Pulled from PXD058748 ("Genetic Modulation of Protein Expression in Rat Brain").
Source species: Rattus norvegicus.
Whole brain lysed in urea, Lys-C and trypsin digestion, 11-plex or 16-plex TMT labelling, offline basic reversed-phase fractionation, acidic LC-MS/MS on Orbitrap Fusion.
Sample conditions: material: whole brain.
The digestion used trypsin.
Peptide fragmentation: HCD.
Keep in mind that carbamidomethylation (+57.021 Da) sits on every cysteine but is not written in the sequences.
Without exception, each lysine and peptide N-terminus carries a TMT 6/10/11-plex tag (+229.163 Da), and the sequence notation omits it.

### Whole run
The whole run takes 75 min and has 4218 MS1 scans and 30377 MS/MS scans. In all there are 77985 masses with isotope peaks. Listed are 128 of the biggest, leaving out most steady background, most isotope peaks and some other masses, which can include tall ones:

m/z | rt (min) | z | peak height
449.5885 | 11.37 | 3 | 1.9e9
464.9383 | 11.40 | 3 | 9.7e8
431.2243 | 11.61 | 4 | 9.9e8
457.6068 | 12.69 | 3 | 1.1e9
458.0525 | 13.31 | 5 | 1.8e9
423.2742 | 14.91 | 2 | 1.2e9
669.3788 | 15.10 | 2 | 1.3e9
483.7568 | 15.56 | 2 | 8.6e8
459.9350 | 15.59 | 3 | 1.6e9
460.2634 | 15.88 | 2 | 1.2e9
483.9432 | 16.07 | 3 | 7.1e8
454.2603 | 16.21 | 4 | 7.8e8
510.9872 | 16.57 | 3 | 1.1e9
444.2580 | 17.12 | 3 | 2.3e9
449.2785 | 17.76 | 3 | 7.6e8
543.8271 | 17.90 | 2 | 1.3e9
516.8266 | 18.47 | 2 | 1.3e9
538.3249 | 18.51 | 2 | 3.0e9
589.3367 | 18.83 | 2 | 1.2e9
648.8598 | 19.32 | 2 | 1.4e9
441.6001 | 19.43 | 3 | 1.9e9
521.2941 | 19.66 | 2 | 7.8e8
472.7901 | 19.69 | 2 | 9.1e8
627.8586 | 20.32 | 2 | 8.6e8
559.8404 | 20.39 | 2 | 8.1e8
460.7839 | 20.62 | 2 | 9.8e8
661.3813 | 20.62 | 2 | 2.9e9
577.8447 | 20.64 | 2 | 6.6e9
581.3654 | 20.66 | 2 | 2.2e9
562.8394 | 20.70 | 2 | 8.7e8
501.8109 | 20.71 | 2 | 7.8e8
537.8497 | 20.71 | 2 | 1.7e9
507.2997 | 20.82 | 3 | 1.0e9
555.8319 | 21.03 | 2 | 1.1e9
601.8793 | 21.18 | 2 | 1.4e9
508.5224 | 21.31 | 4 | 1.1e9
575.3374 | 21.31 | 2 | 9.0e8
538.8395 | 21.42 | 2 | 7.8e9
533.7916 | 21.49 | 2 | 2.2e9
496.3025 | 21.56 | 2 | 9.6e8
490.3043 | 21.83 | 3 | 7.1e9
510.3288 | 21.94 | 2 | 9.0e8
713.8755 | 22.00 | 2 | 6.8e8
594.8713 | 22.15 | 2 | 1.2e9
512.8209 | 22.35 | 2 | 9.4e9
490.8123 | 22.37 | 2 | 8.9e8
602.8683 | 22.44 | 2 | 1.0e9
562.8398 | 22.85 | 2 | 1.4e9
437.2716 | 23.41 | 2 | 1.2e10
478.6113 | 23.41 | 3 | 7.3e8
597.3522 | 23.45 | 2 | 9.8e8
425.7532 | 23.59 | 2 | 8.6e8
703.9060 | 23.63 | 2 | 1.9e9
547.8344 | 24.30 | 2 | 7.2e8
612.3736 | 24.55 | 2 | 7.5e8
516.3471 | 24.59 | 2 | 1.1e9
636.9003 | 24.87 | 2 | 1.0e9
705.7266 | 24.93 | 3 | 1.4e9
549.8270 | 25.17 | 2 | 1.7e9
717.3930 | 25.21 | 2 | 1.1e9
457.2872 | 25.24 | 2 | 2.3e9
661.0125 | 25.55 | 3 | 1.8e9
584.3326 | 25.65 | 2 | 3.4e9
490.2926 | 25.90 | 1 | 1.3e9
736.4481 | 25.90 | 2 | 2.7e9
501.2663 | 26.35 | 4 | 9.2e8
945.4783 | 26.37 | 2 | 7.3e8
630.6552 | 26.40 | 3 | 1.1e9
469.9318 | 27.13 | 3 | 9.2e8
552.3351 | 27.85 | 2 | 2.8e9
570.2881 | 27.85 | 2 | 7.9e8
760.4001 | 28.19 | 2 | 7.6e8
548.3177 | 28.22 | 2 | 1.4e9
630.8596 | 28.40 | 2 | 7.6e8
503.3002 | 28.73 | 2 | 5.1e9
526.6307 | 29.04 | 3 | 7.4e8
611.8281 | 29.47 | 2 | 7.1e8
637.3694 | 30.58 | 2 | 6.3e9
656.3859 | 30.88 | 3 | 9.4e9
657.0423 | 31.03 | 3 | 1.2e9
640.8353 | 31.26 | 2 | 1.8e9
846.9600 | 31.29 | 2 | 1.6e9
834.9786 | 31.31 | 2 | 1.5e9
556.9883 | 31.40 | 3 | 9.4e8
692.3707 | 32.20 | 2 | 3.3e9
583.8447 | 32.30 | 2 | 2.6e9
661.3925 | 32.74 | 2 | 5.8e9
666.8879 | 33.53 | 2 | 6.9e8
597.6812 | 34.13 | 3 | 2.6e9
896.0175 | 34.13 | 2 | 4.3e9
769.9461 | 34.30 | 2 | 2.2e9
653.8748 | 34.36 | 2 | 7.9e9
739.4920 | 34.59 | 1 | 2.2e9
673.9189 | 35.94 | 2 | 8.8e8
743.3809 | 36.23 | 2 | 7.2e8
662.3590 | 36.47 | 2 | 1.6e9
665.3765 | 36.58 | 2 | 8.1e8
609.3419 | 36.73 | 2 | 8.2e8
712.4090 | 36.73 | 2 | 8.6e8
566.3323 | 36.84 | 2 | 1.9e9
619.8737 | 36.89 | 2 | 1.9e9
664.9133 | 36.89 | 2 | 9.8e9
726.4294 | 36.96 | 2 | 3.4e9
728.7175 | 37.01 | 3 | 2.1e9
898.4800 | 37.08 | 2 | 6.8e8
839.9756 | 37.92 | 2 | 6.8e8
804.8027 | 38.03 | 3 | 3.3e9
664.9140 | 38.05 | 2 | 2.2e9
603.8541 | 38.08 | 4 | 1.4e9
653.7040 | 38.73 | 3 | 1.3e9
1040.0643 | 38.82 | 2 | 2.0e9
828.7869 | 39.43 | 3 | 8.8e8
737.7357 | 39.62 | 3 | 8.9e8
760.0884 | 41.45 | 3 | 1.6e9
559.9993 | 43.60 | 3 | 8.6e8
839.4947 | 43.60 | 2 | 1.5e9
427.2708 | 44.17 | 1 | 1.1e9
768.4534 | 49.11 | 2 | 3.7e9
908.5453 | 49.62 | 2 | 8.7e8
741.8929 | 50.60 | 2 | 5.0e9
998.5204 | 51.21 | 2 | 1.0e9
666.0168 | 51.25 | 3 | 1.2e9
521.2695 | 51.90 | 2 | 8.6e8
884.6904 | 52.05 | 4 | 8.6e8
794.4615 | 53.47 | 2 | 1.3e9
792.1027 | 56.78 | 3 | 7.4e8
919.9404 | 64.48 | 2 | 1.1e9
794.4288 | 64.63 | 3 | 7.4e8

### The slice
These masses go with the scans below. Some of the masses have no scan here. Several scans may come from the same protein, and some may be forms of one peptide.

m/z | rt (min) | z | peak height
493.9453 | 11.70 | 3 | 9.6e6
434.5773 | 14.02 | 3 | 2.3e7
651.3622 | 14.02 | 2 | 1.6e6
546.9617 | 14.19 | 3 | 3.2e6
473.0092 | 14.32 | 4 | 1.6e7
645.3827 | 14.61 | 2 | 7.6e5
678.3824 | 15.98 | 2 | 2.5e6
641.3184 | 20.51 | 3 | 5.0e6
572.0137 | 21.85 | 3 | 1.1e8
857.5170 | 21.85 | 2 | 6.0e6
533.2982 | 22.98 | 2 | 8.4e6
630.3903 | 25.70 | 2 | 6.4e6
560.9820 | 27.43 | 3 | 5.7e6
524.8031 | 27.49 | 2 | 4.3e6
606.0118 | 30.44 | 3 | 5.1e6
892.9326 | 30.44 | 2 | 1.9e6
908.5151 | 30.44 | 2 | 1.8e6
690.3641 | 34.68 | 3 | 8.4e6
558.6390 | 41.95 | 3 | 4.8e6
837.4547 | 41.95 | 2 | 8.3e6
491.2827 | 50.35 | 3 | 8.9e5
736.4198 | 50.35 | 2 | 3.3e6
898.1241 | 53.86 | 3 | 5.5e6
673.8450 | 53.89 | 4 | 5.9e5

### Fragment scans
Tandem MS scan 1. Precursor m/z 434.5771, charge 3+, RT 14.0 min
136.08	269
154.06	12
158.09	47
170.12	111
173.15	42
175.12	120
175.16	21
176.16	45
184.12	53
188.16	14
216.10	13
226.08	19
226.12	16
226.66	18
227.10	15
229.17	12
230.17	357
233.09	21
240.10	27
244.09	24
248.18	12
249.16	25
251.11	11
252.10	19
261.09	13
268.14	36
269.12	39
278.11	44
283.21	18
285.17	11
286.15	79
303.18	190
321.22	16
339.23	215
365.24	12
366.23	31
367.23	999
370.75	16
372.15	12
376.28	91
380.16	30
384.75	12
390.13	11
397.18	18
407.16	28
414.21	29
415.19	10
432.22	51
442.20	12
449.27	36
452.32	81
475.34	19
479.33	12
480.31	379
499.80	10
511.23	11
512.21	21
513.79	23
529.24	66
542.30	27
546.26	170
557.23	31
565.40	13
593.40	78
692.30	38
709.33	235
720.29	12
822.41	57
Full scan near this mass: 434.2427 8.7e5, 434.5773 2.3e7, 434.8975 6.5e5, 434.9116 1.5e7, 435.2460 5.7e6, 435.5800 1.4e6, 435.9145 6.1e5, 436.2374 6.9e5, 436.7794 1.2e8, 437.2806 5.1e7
Assignments: 175.12 (y1), 303.18 (y2), 432.22 (y3), 546.26 (y4), 709.33 (y5), 822.41 (y6), 367.23 (b1), 184.12 (b1^2), 480.31 (b2), 593.40 (b3), 158.09 (y1-NH3), 285.17 (y2-H2O), 286.15 (y2-NH3), 414.21 (y3-H2O), 415.19 (y3-NH3), 529.24 (y4-NH3), 692.30 (y5-NH3), 339.23 (a1), 452.32 (a2), 565.40 (a3), 216.10 (NE-CO internal), 226.08 (NE-H2O internal), 244.09 (NE internal), 278.11 (YN internal), 372.15 (NEQ internal), 407.16 (YNE internal), 136.08 (immonium Y), 230.17 (intact tag)
Proposed sequence: HILYNEQR
Conf.: 99%
From: Signal transducer and activator of transcription (Stat5a, A0A8I6AWF7) (or a close relative)

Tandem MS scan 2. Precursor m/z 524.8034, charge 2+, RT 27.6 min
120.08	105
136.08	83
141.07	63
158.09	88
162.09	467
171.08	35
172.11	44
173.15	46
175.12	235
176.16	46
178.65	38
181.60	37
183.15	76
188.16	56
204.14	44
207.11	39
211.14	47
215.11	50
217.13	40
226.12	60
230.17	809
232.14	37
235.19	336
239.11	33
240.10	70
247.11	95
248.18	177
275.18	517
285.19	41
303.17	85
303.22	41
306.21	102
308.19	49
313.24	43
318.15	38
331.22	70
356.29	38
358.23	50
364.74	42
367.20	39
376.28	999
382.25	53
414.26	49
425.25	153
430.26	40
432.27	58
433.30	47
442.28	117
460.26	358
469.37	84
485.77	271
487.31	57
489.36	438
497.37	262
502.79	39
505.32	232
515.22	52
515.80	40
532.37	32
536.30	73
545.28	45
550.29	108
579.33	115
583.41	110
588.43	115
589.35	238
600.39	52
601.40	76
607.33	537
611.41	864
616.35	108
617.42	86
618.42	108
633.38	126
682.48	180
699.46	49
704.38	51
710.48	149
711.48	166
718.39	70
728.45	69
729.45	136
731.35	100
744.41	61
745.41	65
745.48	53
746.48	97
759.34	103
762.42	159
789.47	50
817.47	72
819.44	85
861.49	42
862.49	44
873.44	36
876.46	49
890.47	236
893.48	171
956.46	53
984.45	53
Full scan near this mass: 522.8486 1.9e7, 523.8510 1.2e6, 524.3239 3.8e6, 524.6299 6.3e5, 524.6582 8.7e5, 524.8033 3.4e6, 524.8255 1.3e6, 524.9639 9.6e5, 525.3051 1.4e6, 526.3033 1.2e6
Assignments: 175.12 (y1), 232.14 (y2), 442.28 (y4), 589.35 (y5), 718.39 (y6), 331.22 (b1), 460.26 (b2), 607.33 (b3), 704.38 (b4), 817.47 (b5), 158.09 (y1-NH3), 215.11 (y2-NH3), 425.25 (y4-NH3), 303.22 (a1), 432.27 (a2), 579.33 (a3), 789.47 (a5), 515.80 (p-H2O^2), 120.08 (immonium F), 230.17 (intact tag)
Proposed sequence: TEFPLGR
Conf.: 99%
From: Matrilin-4 (Matn4_predicted, A6JX79)

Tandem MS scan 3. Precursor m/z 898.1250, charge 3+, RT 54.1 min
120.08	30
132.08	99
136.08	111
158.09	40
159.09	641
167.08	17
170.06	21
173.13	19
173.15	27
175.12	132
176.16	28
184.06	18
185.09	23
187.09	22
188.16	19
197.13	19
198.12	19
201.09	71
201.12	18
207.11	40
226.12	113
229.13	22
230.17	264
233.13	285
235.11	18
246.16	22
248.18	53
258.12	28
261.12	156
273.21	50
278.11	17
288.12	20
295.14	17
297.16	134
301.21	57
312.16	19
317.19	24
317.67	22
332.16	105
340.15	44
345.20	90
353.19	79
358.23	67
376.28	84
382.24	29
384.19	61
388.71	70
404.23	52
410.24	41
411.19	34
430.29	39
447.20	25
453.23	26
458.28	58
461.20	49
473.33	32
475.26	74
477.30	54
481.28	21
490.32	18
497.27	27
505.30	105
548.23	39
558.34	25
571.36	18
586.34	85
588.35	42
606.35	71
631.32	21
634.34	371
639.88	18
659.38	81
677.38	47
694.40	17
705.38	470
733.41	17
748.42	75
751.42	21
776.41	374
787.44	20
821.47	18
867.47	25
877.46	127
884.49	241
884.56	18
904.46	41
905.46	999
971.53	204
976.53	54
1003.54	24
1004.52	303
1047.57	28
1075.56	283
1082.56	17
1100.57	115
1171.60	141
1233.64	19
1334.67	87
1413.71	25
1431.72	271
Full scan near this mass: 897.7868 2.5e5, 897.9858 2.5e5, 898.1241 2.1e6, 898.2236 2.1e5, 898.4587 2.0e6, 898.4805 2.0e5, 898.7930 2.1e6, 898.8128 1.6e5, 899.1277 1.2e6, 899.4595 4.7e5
Assignments: 175.12 (y1), 246.16 (y2), 317.19 (y3), 404.23 (y4), 475.26 (y5), 588.35 (y6), 659.38 (y7), 787.44 (y8), 884.49 (y9), 971.53 (y10), 1100.57 (y11), 1171.60 (y12), 1334.67 (y13), 1431.72 (y14), 301.21 (b1), 358.23 (b2), 505.30 (b3), 634.34 (b4), 705.38 (b5), 776.41 (b6), 905.46 (b7), 1004.52 (b8), 1075.56 (b9), 158.09 (y1-NH3), 229.13 (y2-NH3), 867.47 (y9-NH3), 1082.56 (y11-H2O), 1413.71 (y14-H2O), 273.21 (a1), 477.30 (a3), 606.35 (a4), 677.38 (a5), 748.42 (a6), 877.46 (a7), 976.53 (a8), 1047.57 (a9), 167.08 (SP-H2O internal), 185.09 (SP internal), 198.12 (PQ-CO internal), 201.09 (EA internal), 207.11 (YA-CO internal), 226.12 (PQ internal), 233.13 (PY-CO internal), 235.11 (YA internal), 258.12 (AW internal), 261.12 (PY internal), 288.12 (AES internal), 297.16 (PQA internal), 332.16 (PYA internal), 384.19 (SPQA internal), 410.24 (PQAL internal), 447.20 (WPY internal), 461.20 (PYAE internal), 481.28 (PQALA internal), 548.23 (PYAES internal), 120.08 (immonium F), 136.08 (immonium Y), 159.09 (immonium W), 230.17 (intact tag)
Proposed sequence: AGFEAAEVAWPYAESPQALASAAR
Conf.: 99%
From: Putative hydroxypyruvate isomerase (Hyi, F1LZJ4)

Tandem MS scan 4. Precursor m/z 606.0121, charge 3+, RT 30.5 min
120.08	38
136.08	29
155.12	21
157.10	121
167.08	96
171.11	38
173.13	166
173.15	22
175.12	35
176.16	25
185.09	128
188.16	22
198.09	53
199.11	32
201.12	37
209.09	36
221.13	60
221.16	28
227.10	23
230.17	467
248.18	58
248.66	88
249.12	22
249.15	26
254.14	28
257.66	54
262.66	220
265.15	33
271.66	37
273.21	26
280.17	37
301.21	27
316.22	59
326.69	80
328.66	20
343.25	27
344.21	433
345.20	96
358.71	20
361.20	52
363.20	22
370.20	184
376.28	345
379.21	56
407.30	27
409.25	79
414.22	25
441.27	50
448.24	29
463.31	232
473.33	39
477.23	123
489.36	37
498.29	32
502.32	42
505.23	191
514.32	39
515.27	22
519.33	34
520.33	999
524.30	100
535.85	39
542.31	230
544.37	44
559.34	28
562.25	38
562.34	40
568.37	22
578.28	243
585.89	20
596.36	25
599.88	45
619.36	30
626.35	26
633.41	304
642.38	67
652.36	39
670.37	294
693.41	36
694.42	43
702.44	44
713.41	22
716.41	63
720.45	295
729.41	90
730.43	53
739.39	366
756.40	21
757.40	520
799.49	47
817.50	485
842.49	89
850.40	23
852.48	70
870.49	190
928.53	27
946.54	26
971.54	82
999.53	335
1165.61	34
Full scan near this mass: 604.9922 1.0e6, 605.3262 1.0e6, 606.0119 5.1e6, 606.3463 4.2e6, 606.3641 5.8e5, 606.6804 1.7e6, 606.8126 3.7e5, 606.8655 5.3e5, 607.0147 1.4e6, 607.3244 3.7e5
Assignments: 376.28 (y1), 463.31 (y2), 520.33 (y3), 633.41 (y4), 720.45 (y5), 817.50 (y6), 409.25 (y6^2), 946.54 (y7), 344.21 (b1), 441.27 (b2), 542.31 (b3), 670.37 (b4), 757.40 (b5), 870.49 (b6), 999.53 (b7), 502.32 (y3-H2O), 702.44 (y5-H2O), 799.49 (y6-H2O), 928.53 (y7-H2O), 524.30 (b3-H2O), 652.36 (b4-H2O), 739.39 (b5-H2O), 852.48 (b6-H2O), 1165.61 (b9-H2O), 316.22 (a1), 514.32 (a3), 642.38 (a4), 729.41 (a5), 842.49 (a6), 971.54 (a7), 157.10 (PS-CO internal), 167.08 (PS-H2O internal), 171.11 (IG internal), 173.13 (SL-CO internal), 185.09 (PS internal), 199.11 (PT internal), 201.12 (SL internal), 209.09 (EP-H2O internal), 227.10 (EP internal), 230.17 (intact tag)
Proposed sequence: NPTQSLEPSIGSK
Conf.: 99%
From: Family with sequence similarity 171, member B (Fam171b, D3ZTG3)

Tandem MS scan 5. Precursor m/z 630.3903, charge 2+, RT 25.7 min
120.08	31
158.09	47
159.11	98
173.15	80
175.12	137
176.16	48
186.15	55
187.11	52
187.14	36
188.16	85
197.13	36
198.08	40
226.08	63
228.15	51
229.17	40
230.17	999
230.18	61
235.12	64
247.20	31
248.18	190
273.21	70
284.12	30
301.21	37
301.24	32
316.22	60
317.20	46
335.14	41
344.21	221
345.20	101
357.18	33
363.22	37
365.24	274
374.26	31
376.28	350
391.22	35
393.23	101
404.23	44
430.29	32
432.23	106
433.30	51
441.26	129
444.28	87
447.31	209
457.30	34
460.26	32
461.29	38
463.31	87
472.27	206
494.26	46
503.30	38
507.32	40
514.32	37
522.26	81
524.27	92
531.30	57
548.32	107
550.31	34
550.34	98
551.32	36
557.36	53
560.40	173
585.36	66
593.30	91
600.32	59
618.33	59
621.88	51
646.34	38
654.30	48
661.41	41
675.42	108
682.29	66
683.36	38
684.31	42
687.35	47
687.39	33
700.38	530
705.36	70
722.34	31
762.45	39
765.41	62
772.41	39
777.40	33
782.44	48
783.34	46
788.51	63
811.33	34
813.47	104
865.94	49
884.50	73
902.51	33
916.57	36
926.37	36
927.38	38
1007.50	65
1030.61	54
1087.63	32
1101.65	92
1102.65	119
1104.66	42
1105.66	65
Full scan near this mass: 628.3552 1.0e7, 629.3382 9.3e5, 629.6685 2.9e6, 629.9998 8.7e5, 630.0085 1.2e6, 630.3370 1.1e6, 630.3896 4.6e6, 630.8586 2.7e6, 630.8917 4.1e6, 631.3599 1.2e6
Assignments: 376.28 (y1), 447.31 (y2), 560.40 (y3), 675.42 (y4), 788.51 (y5), 916.57 (y6), 344.21 (b1), 472.27 (b2), 585.36 (b3), 700.38 (b4), 813.47 (b5), 884.50 (b6), 430.29 (y2-NH3), 683.36 (b4-NH3), 316.22 (a1), 444.28 (a2), 557.36 (a3), 621.88 (p-NH3^2), 357.18 (QLD internal), 230.17 (intact tag)
Proposed sequence: NQLDIAK
Conf.: 99%
From: ATP-binding cassette sub-family A member 2 (Abca2, Q9ESR9)

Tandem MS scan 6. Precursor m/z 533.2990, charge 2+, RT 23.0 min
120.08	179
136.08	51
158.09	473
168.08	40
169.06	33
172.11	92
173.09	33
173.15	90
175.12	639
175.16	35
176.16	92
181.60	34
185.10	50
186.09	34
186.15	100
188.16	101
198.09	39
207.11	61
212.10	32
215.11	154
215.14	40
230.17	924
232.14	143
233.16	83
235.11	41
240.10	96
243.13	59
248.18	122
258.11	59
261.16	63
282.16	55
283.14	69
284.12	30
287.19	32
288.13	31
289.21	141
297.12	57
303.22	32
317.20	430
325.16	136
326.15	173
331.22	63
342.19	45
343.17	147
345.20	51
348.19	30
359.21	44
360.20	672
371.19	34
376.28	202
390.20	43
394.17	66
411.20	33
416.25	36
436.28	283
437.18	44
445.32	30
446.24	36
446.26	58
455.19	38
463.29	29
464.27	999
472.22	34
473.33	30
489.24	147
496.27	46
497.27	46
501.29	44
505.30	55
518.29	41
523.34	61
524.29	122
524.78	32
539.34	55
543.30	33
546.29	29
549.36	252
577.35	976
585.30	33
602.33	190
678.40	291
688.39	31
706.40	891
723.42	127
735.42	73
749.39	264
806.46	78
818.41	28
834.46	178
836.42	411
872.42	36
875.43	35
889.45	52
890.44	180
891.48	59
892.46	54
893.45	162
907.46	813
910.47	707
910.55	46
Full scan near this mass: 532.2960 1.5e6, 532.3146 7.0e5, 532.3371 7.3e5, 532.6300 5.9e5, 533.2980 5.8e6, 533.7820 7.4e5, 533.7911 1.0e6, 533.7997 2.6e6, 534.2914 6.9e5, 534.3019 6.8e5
Assignments: 175.12 (y1), 232.14 (y2), 360.20 (y3), 489.24 (y4), 602.33 (y5), 749.39 (y6), 317.20 (b1), 464.27 (b2), 577.35 (b3), 706.40 (b4), 834.46 (b5), 891.48 (b6), 158.09 (y1-NH3), 215.11 (y2-NH3), 342.19 (y3-H2O), 343.17 (y3-NH3), 472.22 (y4-NH3), 585.30 (y5-NH3), 446.26 (b2-H2O), 688.39 (b4-H2O), 289.21 (a1), 436.28 (a2), 549.36 (a3), 678.40 (a4), 806.46 (a5), 524.29 (p-H2O^2), 524.78 (p-NH3^2), 186.09 (QG internal), 215.14 (LE-CO internal), 233.16 (FL-CO internal), 240.10 (EQ-H2O internal), 243.13 (LE internal), 258.11 (EQ internal), 261.16 (FL internal), 371.19 (LEQ internal), 390.20 (FLE internal), 120.08 (immonium F), 230.17 (intact tag)
Proposed sequence: SFLEQGR
Conf.: 99%
From: ATP-binding cassette sub-family A member 2 (Abca2, Q9ESR9)

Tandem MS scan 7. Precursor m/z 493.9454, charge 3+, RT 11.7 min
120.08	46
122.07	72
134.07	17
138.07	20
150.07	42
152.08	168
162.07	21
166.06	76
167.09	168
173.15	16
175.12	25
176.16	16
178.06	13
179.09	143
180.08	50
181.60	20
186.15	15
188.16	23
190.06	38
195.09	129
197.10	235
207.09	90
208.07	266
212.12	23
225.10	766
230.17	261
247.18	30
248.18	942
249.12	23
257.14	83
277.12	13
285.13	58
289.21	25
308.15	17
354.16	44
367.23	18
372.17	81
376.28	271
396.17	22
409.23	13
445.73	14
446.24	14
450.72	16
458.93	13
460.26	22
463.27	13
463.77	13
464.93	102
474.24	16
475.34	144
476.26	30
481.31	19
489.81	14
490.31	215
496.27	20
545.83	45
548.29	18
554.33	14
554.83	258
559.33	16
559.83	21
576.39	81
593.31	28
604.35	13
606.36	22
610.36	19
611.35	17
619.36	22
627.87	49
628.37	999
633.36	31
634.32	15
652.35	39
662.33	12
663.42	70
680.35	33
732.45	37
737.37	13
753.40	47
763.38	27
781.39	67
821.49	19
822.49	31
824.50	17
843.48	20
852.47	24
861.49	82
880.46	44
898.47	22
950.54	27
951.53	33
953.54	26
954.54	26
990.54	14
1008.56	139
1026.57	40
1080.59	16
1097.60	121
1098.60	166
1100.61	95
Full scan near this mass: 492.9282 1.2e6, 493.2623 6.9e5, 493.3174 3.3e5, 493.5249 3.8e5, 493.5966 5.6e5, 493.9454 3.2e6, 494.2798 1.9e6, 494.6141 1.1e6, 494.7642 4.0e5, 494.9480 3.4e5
Assignments: 376.28 (y1), 475.34 (y2), 576.39 (y3), 663.42 (y4), 1026.57 (y7), 732.45 (y5-H2O), 861.49 (y6-H2O), 1008.56 (y7-H2O), 289.21 (a1), 120.08 (immonium F), 230.17 (intact tag)
Proposed sequence: SHFESSTVK
Conf.: 90%
From: Erythrocyte membrane protein band 4.1-like 3 (Epb41l3, A6KF70)

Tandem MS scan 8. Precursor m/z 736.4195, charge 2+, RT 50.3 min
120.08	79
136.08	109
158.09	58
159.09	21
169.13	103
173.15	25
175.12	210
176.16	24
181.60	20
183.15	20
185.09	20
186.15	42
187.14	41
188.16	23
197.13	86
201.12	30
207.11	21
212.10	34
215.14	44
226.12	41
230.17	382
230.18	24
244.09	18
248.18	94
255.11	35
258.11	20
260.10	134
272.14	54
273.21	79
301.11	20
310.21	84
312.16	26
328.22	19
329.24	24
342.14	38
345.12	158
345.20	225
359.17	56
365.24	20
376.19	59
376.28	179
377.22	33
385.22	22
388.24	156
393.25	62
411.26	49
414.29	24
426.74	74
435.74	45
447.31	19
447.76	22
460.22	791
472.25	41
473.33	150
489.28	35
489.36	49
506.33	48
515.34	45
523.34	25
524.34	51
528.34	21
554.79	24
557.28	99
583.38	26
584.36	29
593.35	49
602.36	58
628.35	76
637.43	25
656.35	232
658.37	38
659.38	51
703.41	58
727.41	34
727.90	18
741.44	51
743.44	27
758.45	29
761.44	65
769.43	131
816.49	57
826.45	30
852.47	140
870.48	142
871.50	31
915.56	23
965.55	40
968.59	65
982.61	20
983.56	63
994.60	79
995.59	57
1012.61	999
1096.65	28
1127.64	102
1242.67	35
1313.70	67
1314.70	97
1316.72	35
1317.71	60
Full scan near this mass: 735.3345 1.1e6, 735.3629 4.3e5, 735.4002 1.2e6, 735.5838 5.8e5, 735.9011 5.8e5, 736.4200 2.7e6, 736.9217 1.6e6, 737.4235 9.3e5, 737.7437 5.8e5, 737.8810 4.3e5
Assignments: 175.12 (y1), 376.19 (y3), 489.28 (y4), 602.36 (y5), 703.41 (y6), 816.49 (y7), 915.56 (y8), 1012.61 (y9), 1127.64 (y10), 345.20 (b1), 460.22 (b2), 557.28 (b3), 656.35 (b4), 769.43 (b5), 870.48 (b6), 983.56 (b7), 1096.65 (b8), 158.09 (y1-NH3), 272.14 (y2-NH3), 359.17 (y3-NH3), 472.25 (y4-NH3), 994.60 (y9-H2O), 995.59 (y9-NH3), 852.47 (b6-H2O), 965.55 (b7-H2O), 628.35 (a4), 741.44 (a5), 727.41 (p-H2O^2), 727.90 (p-NH3^2), 169.13 (PV-CO internal), 187.14 (LT-CO internal), 197.13 (PV internal), 201.12 (LS internal), 215.14 (LT internal), 310.21 (PVL internal), 312.16 (DPV internal), 328.22 (LTL internal), 411.26 (PVLT internal), 524.34 (PVLTL internal), 637.43 (PVLTLL internal), 230.17 (intact tag)
Proposed sequence: DDPVLTLLSNR
Conf.: 99%
From: Metal transporter (Cnnm1, A0A8I6G7K3)

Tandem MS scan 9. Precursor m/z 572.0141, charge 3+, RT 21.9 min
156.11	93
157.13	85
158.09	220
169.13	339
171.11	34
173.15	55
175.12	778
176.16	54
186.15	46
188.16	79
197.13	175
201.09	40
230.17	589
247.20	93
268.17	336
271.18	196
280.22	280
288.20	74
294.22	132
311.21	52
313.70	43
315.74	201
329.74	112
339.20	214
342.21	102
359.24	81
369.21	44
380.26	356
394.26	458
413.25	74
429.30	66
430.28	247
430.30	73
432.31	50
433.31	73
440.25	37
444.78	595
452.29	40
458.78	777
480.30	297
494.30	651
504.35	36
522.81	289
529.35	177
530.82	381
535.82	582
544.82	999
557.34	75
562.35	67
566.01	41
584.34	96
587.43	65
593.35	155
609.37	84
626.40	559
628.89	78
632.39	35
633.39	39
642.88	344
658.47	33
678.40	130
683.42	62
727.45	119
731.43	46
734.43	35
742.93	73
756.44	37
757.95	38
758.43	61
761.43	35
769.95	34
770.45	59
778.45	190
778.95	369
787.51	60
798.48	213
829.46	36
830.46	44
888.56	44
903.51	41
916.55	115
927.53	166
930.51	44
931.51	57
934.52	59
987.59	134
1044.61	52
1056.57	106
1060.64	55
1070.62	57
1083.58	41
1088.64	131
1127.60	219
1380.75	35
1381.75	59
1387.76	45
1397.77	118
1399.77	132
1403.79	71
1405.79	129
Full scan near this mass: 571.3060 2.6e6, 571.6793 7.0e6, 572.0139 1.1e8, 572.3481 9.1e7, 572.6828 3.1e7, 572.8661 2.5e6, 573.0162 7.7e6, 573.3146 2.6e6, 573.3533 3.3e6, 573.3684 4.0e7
Assignments: 175.12 (y1), 288.20 (y2), 359.24 (y3), 430.28 (y4), 529.35 (y5), 626.40 (y6), 313.70 (y6^2), 727.45 (y7), 798.48 (y8), 927.53 (y9), 1056.57 (y10), 1127.60 (y11), 587.43 (b1), 294.22 (b1^2), 658.47 (b2), 329.74 (b2^2), 787.51 (b3), 394.26 (b3^2), 916.55 (b4), 458.78 (b4^2), 987.59 (b5), 494.30 (b5^2), 1088.64 (b6), 544.82 (b6^2), 593.35 (b7^2), 642.88 (b8^2), 678.40 (b9^2), 158.09 (y1-NH3), 271.18 (y2-NH3), 342.21 (y3-NH3), 413.25 (y4-NH3), 609.37 (y6-NH3), 1070.62 (b6-H2O), 535.82 (b6-H2O^2), 584.34 (b7-H2O^2), 888.56 (a4), 1060.64 (a6), 566.01 (p-H2O^3), 169.13 (PV-CO internal), 171.11 (VA internal), 197.13 (PV internal), 201.09 (AE internal), 268.17 (PVA internal), 339.20 (PVAA internal), 369.21 (ATPV internal), 452.29 (PVAAL internal), 230.17 (intact tag)
Proposed sequence: KAEEATPVAALR
Conf.: 99%
From: Erythrocyte membrane protein band 4.1-like 3 (Epb41l3, A6KF70)

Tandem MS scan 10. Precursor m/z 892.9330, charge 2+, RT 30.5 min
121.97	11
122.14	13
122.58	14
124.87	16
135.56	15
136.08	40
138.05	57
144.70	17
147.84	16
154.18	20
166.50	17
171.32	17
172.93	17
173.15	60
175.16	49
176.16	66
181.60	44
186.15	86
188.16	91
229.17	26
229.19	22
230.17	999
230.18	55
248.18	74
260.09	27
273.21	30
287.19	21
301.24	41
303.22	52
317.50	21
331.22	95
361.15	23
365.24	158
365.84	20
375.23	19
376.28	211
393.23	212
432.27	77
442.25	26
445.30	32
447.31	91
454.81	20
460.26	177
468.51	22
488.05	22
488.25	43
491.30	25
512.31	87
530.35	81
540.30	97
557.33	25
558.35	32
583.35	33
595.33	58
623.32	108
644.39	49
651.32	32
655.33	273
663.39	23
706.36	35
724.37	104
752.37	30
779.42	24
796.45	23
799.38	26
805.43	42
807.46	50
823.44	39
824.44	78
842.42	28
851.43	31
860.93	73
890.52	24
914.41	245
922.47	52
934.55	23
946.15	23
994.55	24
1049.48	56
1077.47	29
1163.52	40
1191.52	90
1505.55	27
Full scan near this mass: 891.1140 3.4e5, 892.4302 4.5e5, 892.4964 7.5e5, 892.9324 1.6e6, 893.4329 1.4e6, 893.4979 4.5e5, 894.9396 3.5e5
Assignments: 376.28 (y1), 447.31 (y2), 393.23 (b1), 540.30 (b2), 655.33 (b3), 799.38 (b5), 914.41 (b6), 1077.47 (b7), 1191.52 (b8), 530.35 (y3-CH4SO), 644.39 (y4-CH4SO), 807.46 (y5-CH4SO), 365.24 (a1), 512.31 (a2), 1049.48 (a7), 1163.52 (a8), 860.93 (p-CH4SO^2), 260.09 (DSG internal), 136.08 (immonium Y), 230.17 (intact tag)
Proposed sequence: YFDSGDYNM[Oxidation]AK
Conf.: 99%
From: Alpha-endosulfine (Ensa, P60841) (or a close relative)

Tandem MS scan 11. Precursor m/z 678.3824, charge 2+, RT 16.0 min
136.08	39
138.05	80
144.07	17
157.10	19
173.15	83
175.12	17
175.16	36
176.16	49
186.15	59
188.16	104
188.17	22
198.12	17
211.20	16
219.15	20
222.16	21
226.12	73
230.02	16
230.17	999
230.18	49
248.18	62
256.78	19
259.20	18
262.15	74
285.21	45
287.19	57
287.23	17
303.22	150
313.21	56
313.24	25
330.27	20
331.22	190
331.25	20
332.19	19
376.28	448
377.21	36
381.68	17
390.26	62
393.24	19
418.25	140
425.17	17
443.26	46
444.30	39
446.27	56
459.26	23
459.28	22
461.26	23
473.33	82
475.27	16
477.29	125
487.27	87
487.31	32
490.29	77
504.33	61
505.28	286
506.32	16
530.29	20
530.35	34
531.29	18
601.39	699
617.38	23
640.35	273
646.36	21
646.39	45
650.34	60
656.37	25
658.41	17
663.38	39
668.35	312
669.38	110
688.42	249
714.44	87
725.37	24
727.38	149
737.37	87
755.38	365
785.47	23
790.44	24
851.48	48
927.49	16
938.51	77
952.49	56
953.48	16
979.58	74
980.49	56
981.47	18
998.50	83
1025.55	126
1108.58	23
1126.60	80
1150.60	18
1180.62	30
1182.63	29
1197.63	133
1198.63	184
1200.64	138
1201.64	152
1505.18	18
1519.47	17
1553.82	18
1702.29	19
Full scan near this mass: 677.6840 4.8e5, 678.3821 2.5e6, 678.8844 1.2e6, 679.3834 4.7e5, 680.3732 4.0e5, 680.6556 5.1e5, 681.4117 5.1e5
Assignments: 376.28 (y1), 504.33 (y2), 601.39 (y3), 688.42 (y4), 851.48 (y5), 938.51 (y6), 1025.55 (y7), 331.22 (b1), 418.25 (b2), 505.28 (b3), 668.35 (b4), 755.38 (b5), 980.49 (b7), 487.31 (y2-NH3), 487.27 (b3-H2O), 650.34 (b4-H2O), 737.37 (b5-H2O), 303.22 (a1), 390.26 (a2), 477.29 (a3), 640.35 (a4), 727.38 (a5), 952.49 (a7), 669.38 (p-H2O^2), 198.12 (PQ-CO internal), 226.12 (PQ internal), 425.17 (SSYS internal), 136.08 (immonium Y), 230.17 (intact tag)
Proposed sequence: TSSYSPQK
Conf.: 99%
From: Family with sequence similarity 171, member B (Fam171b, D3ZTG3)

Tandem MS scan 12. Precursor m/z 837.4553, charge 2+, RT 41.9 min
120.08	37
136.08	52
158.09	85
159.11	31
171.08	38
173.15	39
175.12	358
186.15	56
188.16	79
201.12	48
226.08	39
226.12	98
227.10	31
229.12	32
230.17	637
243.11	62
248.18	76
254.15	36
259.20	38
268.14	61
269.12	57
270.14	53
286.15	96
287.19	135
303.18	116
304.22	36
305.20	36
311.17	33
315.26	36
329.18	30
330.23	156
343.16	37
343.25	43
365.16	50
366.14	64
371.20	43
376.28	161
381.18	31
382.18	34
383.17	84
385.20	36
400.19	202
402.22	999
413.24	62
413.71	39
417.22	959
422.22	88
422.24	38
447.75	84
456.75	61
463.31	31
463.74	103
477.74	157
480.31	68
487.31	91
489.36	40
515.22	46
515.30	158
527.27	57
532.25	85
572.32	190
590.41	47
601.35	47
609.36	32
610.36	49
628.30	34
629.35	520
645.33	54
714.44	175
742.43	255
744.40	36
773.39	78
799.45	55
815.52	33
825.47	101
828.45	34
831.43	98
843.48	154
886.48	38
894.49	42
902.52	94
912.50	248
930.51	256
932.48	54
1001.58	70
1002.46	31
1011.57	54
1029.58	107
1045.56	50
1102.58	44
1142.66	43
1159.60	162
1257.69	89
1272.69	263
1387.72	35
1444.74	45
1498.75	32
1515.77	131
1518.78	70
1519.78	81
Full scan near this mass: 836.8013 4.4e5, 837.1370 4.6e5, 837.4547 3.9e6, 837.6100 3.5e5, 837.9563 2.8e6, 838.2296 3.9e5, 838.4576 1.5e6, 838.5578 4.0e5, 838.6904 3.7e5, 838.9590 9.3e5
Assignments: 175.12 (y1), 303.18 (y2), 417.22 (y3), 532.25 (y4), 645.33 (y5), 744.40 (y6), 831.43 (y7), 932.48 (y8), 1045.56 (y9), 1102.58 (y10), 1159.60 (y11), 1272.69 (y12), 1387.72 (y13), 287.19 (b1), 402.22 (b2), 515.30 (b3), 572.32 (b4), 629.35 (b5), 742.43 (b6), 843.48 (b7), 930.51 (b8), 1029.58 (b9), 1142.66 (b10), 1257.69 (b11), 158.09 (y1-NH3), 286.15 (y2-NH3), 400.19 (y3-NH3), 515.22 (y4-NH3), 628.30 (y5-NH3), 825.47 (b7-H2O), 912.50 (b8-H2O), 1011.57 (b9-H2O), 259.20 (a1), 487.31 (a3), 601.35 (a5), 714.44 (a6), 902.52 (a8), 1001.58 (a9), 828.45 (p-H2O^2), 201.12 (DI-CO internal), 229.12 (DI internal), 243.11 (NQ internal), 329.18 (GGLT internal), 343.16 (LDN internal), 230.17 (intact tag)
Proposed sequence: GDIGGLTSVLDNQR
Conf.: 99%
From: Voltage-dependent R-type calcium channel subunit alpha-1E (Cacna1e, Q07652)

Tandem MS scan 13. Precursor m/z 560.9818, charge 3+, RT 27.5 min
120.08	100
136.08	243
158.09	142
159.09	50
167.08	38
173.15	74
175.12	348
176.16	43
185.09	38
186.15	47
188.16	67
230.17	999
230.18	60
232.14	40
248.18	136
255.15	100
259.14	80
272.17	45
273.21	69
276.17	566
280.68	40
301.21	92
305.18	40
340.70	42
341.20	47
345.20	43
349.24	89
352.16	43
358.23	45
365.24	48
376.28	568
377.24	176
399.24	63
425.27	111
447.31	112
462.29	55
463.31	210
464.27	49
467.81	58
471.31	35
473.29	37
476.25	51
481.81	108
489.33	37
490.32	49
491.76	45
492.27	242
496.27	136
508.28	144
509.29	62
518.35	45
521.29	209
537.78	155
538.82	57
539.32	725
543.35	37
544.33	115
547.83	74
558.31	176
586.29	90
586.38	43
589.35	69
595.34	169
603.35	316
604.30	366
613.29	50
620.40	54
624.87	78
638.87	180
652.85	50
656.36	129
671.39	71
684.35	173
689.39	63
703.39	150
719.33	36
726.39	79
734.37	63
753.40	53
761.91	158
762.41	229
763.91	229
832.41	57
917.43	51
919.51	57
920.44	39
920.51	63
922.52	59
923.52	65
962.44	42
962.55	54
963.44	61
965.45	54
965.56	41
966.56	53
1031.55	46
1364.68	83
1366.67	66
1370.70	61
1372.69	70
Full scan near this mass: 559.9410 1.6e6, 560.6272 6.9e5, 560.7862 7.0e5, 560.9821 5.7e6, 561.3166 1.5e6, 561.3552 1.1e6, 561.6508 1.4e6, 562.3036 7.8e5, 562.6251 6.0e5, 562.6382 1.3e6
Assignments: 175.12 (y1), 276.17 (y2), 476.25 (y4), 604.30 (y5), 719.33 (y6), 832.41 (y7), 595.34 (y8^2), 652.85 (y9^2), 377.24 (b1), 492.27 (b2), 425.27 (b3^2), 481.81 (b4^2), 539.32 (b5^2), 603.35 (b6^2), 638.87 (b7^2), 703.39 (b8^2), 158.09 (y1-NH3), 259.14 (y2-NH3), 586.29 (y5-H2O), 473.29 (b4-NH3^2), 349.24 (a1), 464.27 (a2), 586.38 (DKL internal), 120.08 (immonium F), 230.17 (intact tag)
Proposed sequence: FDKLDQAETR
Conf.: 99%
From: Dedicator of cytokinesis 10 (Dock10, A0ABK0KZN9)

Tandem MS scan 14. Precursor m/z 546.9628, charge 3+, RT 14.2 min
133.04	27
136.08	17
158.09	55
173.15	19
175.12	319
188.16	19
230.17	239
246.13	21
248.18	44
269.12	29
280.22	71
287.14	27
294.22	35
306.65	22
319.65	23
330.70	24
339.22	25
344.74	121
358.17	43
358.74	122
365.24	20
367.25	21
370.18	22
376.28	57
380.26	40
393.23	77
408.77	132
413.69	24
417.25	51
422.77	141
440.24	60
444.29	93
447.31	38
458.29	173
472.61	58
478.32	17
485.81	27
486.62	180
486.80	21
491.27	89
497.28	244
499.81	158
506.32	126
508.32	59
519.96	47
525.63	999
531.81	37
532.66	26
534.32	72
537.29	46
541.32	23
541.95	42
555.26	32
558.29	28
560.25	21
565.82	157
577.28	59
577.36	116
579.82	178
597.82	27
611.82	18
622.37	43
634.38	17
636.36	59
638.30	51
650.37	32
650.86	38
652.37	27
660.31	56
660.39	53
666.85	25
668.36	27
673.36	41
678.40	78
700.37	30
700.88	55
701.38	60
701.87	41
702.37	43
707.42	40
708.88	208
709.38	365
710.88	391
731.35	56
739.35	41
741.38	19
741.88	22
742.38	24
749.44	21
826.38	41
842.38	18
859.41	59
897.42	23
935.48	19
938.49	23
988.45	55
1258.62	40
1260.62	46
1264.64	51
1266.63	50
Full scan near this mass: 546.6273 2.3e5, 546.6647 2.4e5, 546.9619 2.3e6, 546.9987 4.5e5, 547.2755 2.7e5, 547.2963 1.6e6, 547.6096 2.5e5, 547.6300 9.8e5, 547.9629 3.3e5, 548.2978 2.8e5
Assignments: 175.12 (y1), 417.25 (y3), 577.28 (y4), 294.22 (b1^2), 358.74 (b2^2), 422.77 (b3^2), 458.29 (b4^2), 531.81 (b5^2), 611.82 (b6^2), 668.36 (b7^2), 158.09 (y1-NH3), 287.14 (y2-NH3), 560.25 (y4-NH3), 660.31 (y5-CH4SO), 731.35 (y6-CH4SO), 859.41 (y7-CH4SO), 988.45 (y8-CH4SO), 525.63 (p-CH4SO^3), 133.04 (immonium C(cam)), 230.17 (intact tag)
Proposed sequence: KEQAM[Oxidation]CLER
Conf.: 90%
From: Pituitary adenylate cyclase-activating polypeptide type I receptor (Adcyap1r1, P32215)

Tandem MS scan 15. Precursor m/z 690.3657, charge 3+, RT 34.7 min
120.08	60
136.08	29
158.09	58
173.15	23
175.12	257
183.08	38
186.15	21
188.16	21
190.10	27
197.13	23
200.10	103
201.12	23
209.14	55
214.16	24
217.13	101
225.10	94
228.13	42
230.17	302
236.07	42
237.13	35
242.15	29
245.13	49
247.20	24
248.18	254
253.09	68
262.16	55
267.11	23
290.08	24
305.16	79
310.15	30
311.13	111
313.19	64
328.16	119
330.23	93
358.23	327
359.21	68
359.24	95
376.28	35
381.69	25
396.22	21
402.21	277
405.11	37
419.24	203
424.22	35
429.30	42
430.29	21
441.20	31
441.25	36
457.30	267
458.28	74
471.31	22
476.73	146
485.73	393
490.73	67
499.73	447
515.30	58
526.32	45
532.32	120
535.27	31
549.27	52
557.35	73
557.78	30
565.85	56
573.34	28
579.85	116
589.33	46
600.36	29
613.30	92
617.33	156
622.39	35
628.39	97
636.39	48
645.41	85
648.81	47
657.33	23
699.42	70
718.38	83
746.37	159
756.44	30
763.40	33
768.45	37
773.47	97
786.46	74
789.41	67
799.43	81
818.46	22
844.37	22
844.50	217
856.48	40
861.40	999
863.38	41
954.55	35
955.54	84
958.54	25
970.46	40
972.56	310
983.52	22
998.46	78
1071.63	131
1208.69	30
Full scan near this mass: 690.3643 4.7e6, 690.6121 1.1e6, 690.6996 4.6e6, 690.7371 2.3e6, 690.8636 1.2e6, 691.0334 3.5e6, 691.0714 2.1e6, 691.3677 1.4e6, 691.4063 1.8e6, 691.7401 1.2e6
Assignments: 175.12 (y1), 419.24 (y3), 532.32 (y4), 645.41 (y5), 773.47 (y6), 844.50 (y7), 972.56 (y8), 1071.63 (y9), 1208.69 (y10), 358.23 (b1), 457.30 (b2), 617.33 (b3), 746.37 (b4), 861.40 (b5), 998.46 (b6), 499.73 (b6^2), 549.27 (b7^2), 613.30 (b8^2), 648.81 (b9^2), 158.09 (y1-NH3), 305.16 (y2-NH3), 402.21 (y3-NH3), 515.30 (y4-NH3), 628.39 (y5-NH3), 756.44 (y6-NH3), 955.54 (y8-NH3), 718.38 (y12-NH3^2), 844.37 (b5-NH3), 490.73 (b6-H2O^2), 330.23 (a1), 429.30 (a2), 589.33 (a3), 970.46 (a6), 200.10 (QA internal), 209.14 (HV-CO internal), 214.16 (QI-CO internal), 217.13 (PF-CO internal), 225.10 (DH-CO internal), 228.13 (VQ internal), 237.13 (HV internal), 242.15 (QI internal), 245.13 (PF internal), 253.09 (DH internal), 290.08 (CE internal), 313.19 (AQI internal), 328.16 (QAQ internal), 405.11 (CED internal), 441.25 (QAQI internal), 120.08 (immonium F), 230.17 (intact tag)
Proposed sequence: QVCEDHVQAQILPFR
Conf.: 99%
From: Cullin-4A (Cul4a, B2RYJ3)
Probable second peptide in the scan: QLESNKIPEVDLAR/3 at m/z 690.74, with 359.24 (y3), 471.31 (b2), 573.34 (y5), 600.36 (b3), 799.43 (y7)

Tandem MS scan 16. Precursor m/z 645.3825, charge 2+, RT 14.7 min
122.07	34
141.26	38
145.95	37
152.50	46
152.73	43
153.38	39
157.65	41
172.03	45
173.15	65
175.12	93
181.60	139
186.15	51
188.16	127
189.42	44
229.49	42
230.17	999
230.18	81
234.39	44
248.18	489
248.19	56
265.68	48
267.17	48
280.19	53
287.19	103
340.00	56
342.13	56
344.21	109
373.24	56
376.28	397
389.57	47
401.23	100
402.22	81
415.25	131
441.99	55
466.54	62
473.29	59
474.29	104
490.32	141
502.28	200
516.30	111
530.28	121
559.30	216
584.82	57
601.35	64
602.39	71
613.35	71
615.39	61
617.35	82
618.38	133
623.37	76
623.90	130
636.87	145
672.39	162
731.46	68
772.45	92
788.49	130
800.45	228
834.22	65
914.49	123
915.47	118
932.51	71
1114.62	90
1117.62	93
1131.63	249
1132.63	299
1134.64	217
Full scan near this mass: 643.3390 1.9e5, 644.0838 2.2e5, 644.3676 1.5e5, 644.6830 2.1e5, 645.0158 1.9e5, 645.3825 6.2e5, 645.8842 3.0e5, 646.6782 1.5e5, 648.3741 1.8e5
Assignments: 376.28 (y1), 490.32 (y2), 618.38 (y3), 731.46 (y4), 788.49 (y5), 287.19 (b1), 401.23 (b2), 502.28 (b3), 559.30 (b4), 672.39 (b5), 800.45 (b6), 914.49 (b7), 473.29 (y2-NH3), 601.35 (y3-NH3), 373.24 (a2), 474.29 (a3), 772.45 (a6), 636.87 (p-NH3^2), 230.17 (intact tag)
Proposed sequence: GNTGLQNK
Conf.: 99%
From: Zinc finger protein 385D (Znf385d, Q6AXX3)

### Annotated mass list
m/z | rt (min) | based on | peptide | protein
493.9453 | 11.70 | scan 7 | SHFESSTVK | Epb41l3
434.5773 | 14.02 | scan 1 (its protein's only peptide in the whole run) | HILYNEQR | Stat5a (or a close relative) (rests on one peptide)
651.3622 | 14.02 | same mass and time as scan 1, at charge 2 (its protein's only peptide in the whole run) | HILYNEQR | Stat5a (or a close relative) (rests on one peptide)
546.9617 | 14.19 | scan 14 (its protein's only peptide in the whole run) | KEQAM[Oxidation]CLER | Adcyap1r1 (rests on one peptide)
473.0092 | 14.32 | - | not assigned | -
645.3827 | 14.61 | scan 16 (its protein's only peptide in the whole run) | GNTGLQNK | Znf385d (rests on one peptide)
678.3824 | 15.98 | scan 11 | TSSYSPQK | Fam171b
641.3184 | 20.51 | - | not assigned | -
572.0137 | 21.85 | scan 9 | KAEEATPVAALR | Epb41l3
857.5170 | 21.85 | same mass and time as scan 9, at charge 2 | KAEEATPVAALR | Epb41l3
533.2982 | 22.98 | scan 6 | SFLEQGR | Abca2
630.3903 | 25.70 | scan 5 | NQLDIAK | Abca2
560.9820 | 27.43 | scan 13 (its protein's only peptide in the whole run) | FDKLDQAETR | Dock10 (rests on one peptide)
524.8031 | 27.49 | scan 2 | TEFPLGR | Matrilin-4 (A6JX79)
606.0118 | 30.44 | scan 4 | NPTQSLEPSIGSK | Fam171b
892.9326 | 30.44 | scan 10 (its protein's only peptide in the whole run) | YFDSGDYNM[Oxidation]AK | Ensa (or a close relative) (rests on one peptide)
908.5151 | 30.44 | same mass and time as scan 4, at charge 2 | NPTQSLEPSIGSK | Fam171b
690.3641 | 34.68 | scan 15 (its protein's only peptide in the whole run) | QVCEDHVQAQILPFR | Cul4a (rests on one peptide)
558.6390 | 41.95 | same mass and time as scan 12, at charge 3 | GDIGGLTSVLDNQR | Cacna1e
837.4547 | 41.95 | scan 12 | GDIGGLTSVLDNQR | Cacna1e
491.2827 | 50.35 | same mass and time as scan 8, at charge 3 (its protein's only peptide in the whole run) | DDPVLTLLSNR | Cnnm1 (rests on one peptide)
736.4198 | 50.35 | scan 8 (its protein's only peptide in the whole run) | DDPVLTLLSNR | Cnnm1 (rests on one peptide)
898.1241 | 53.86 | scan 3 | AGFEAAEVAWPYAESPQALASAAR | Hyi
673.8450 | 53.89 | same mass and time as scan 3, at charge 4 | AGFEAAEVAWPYAESPQALASAAR | Hyi

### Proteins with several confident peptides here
- Scans 4 and 11: 2 peptides of Family with sequence similarity 171, member B (Fam171b, D3ZTG3). These scans cover residues 428-435 and 476-488 of its 823 residues.
- Scans 5 and 6: 2 peptides of ATP-binding cassette sub-family A member 2 (Abca2, Q9ESR9). These scans cover residues 288-294 and 501-507 of its 2434 residues.
- Scans 7 and 9: 2 peptides of Erythrocyte membrane protein band 4.1-like 3 (Epb41l3, A6KF70). These scans cover residues 508-519 and 962-970 of its 1105 residues.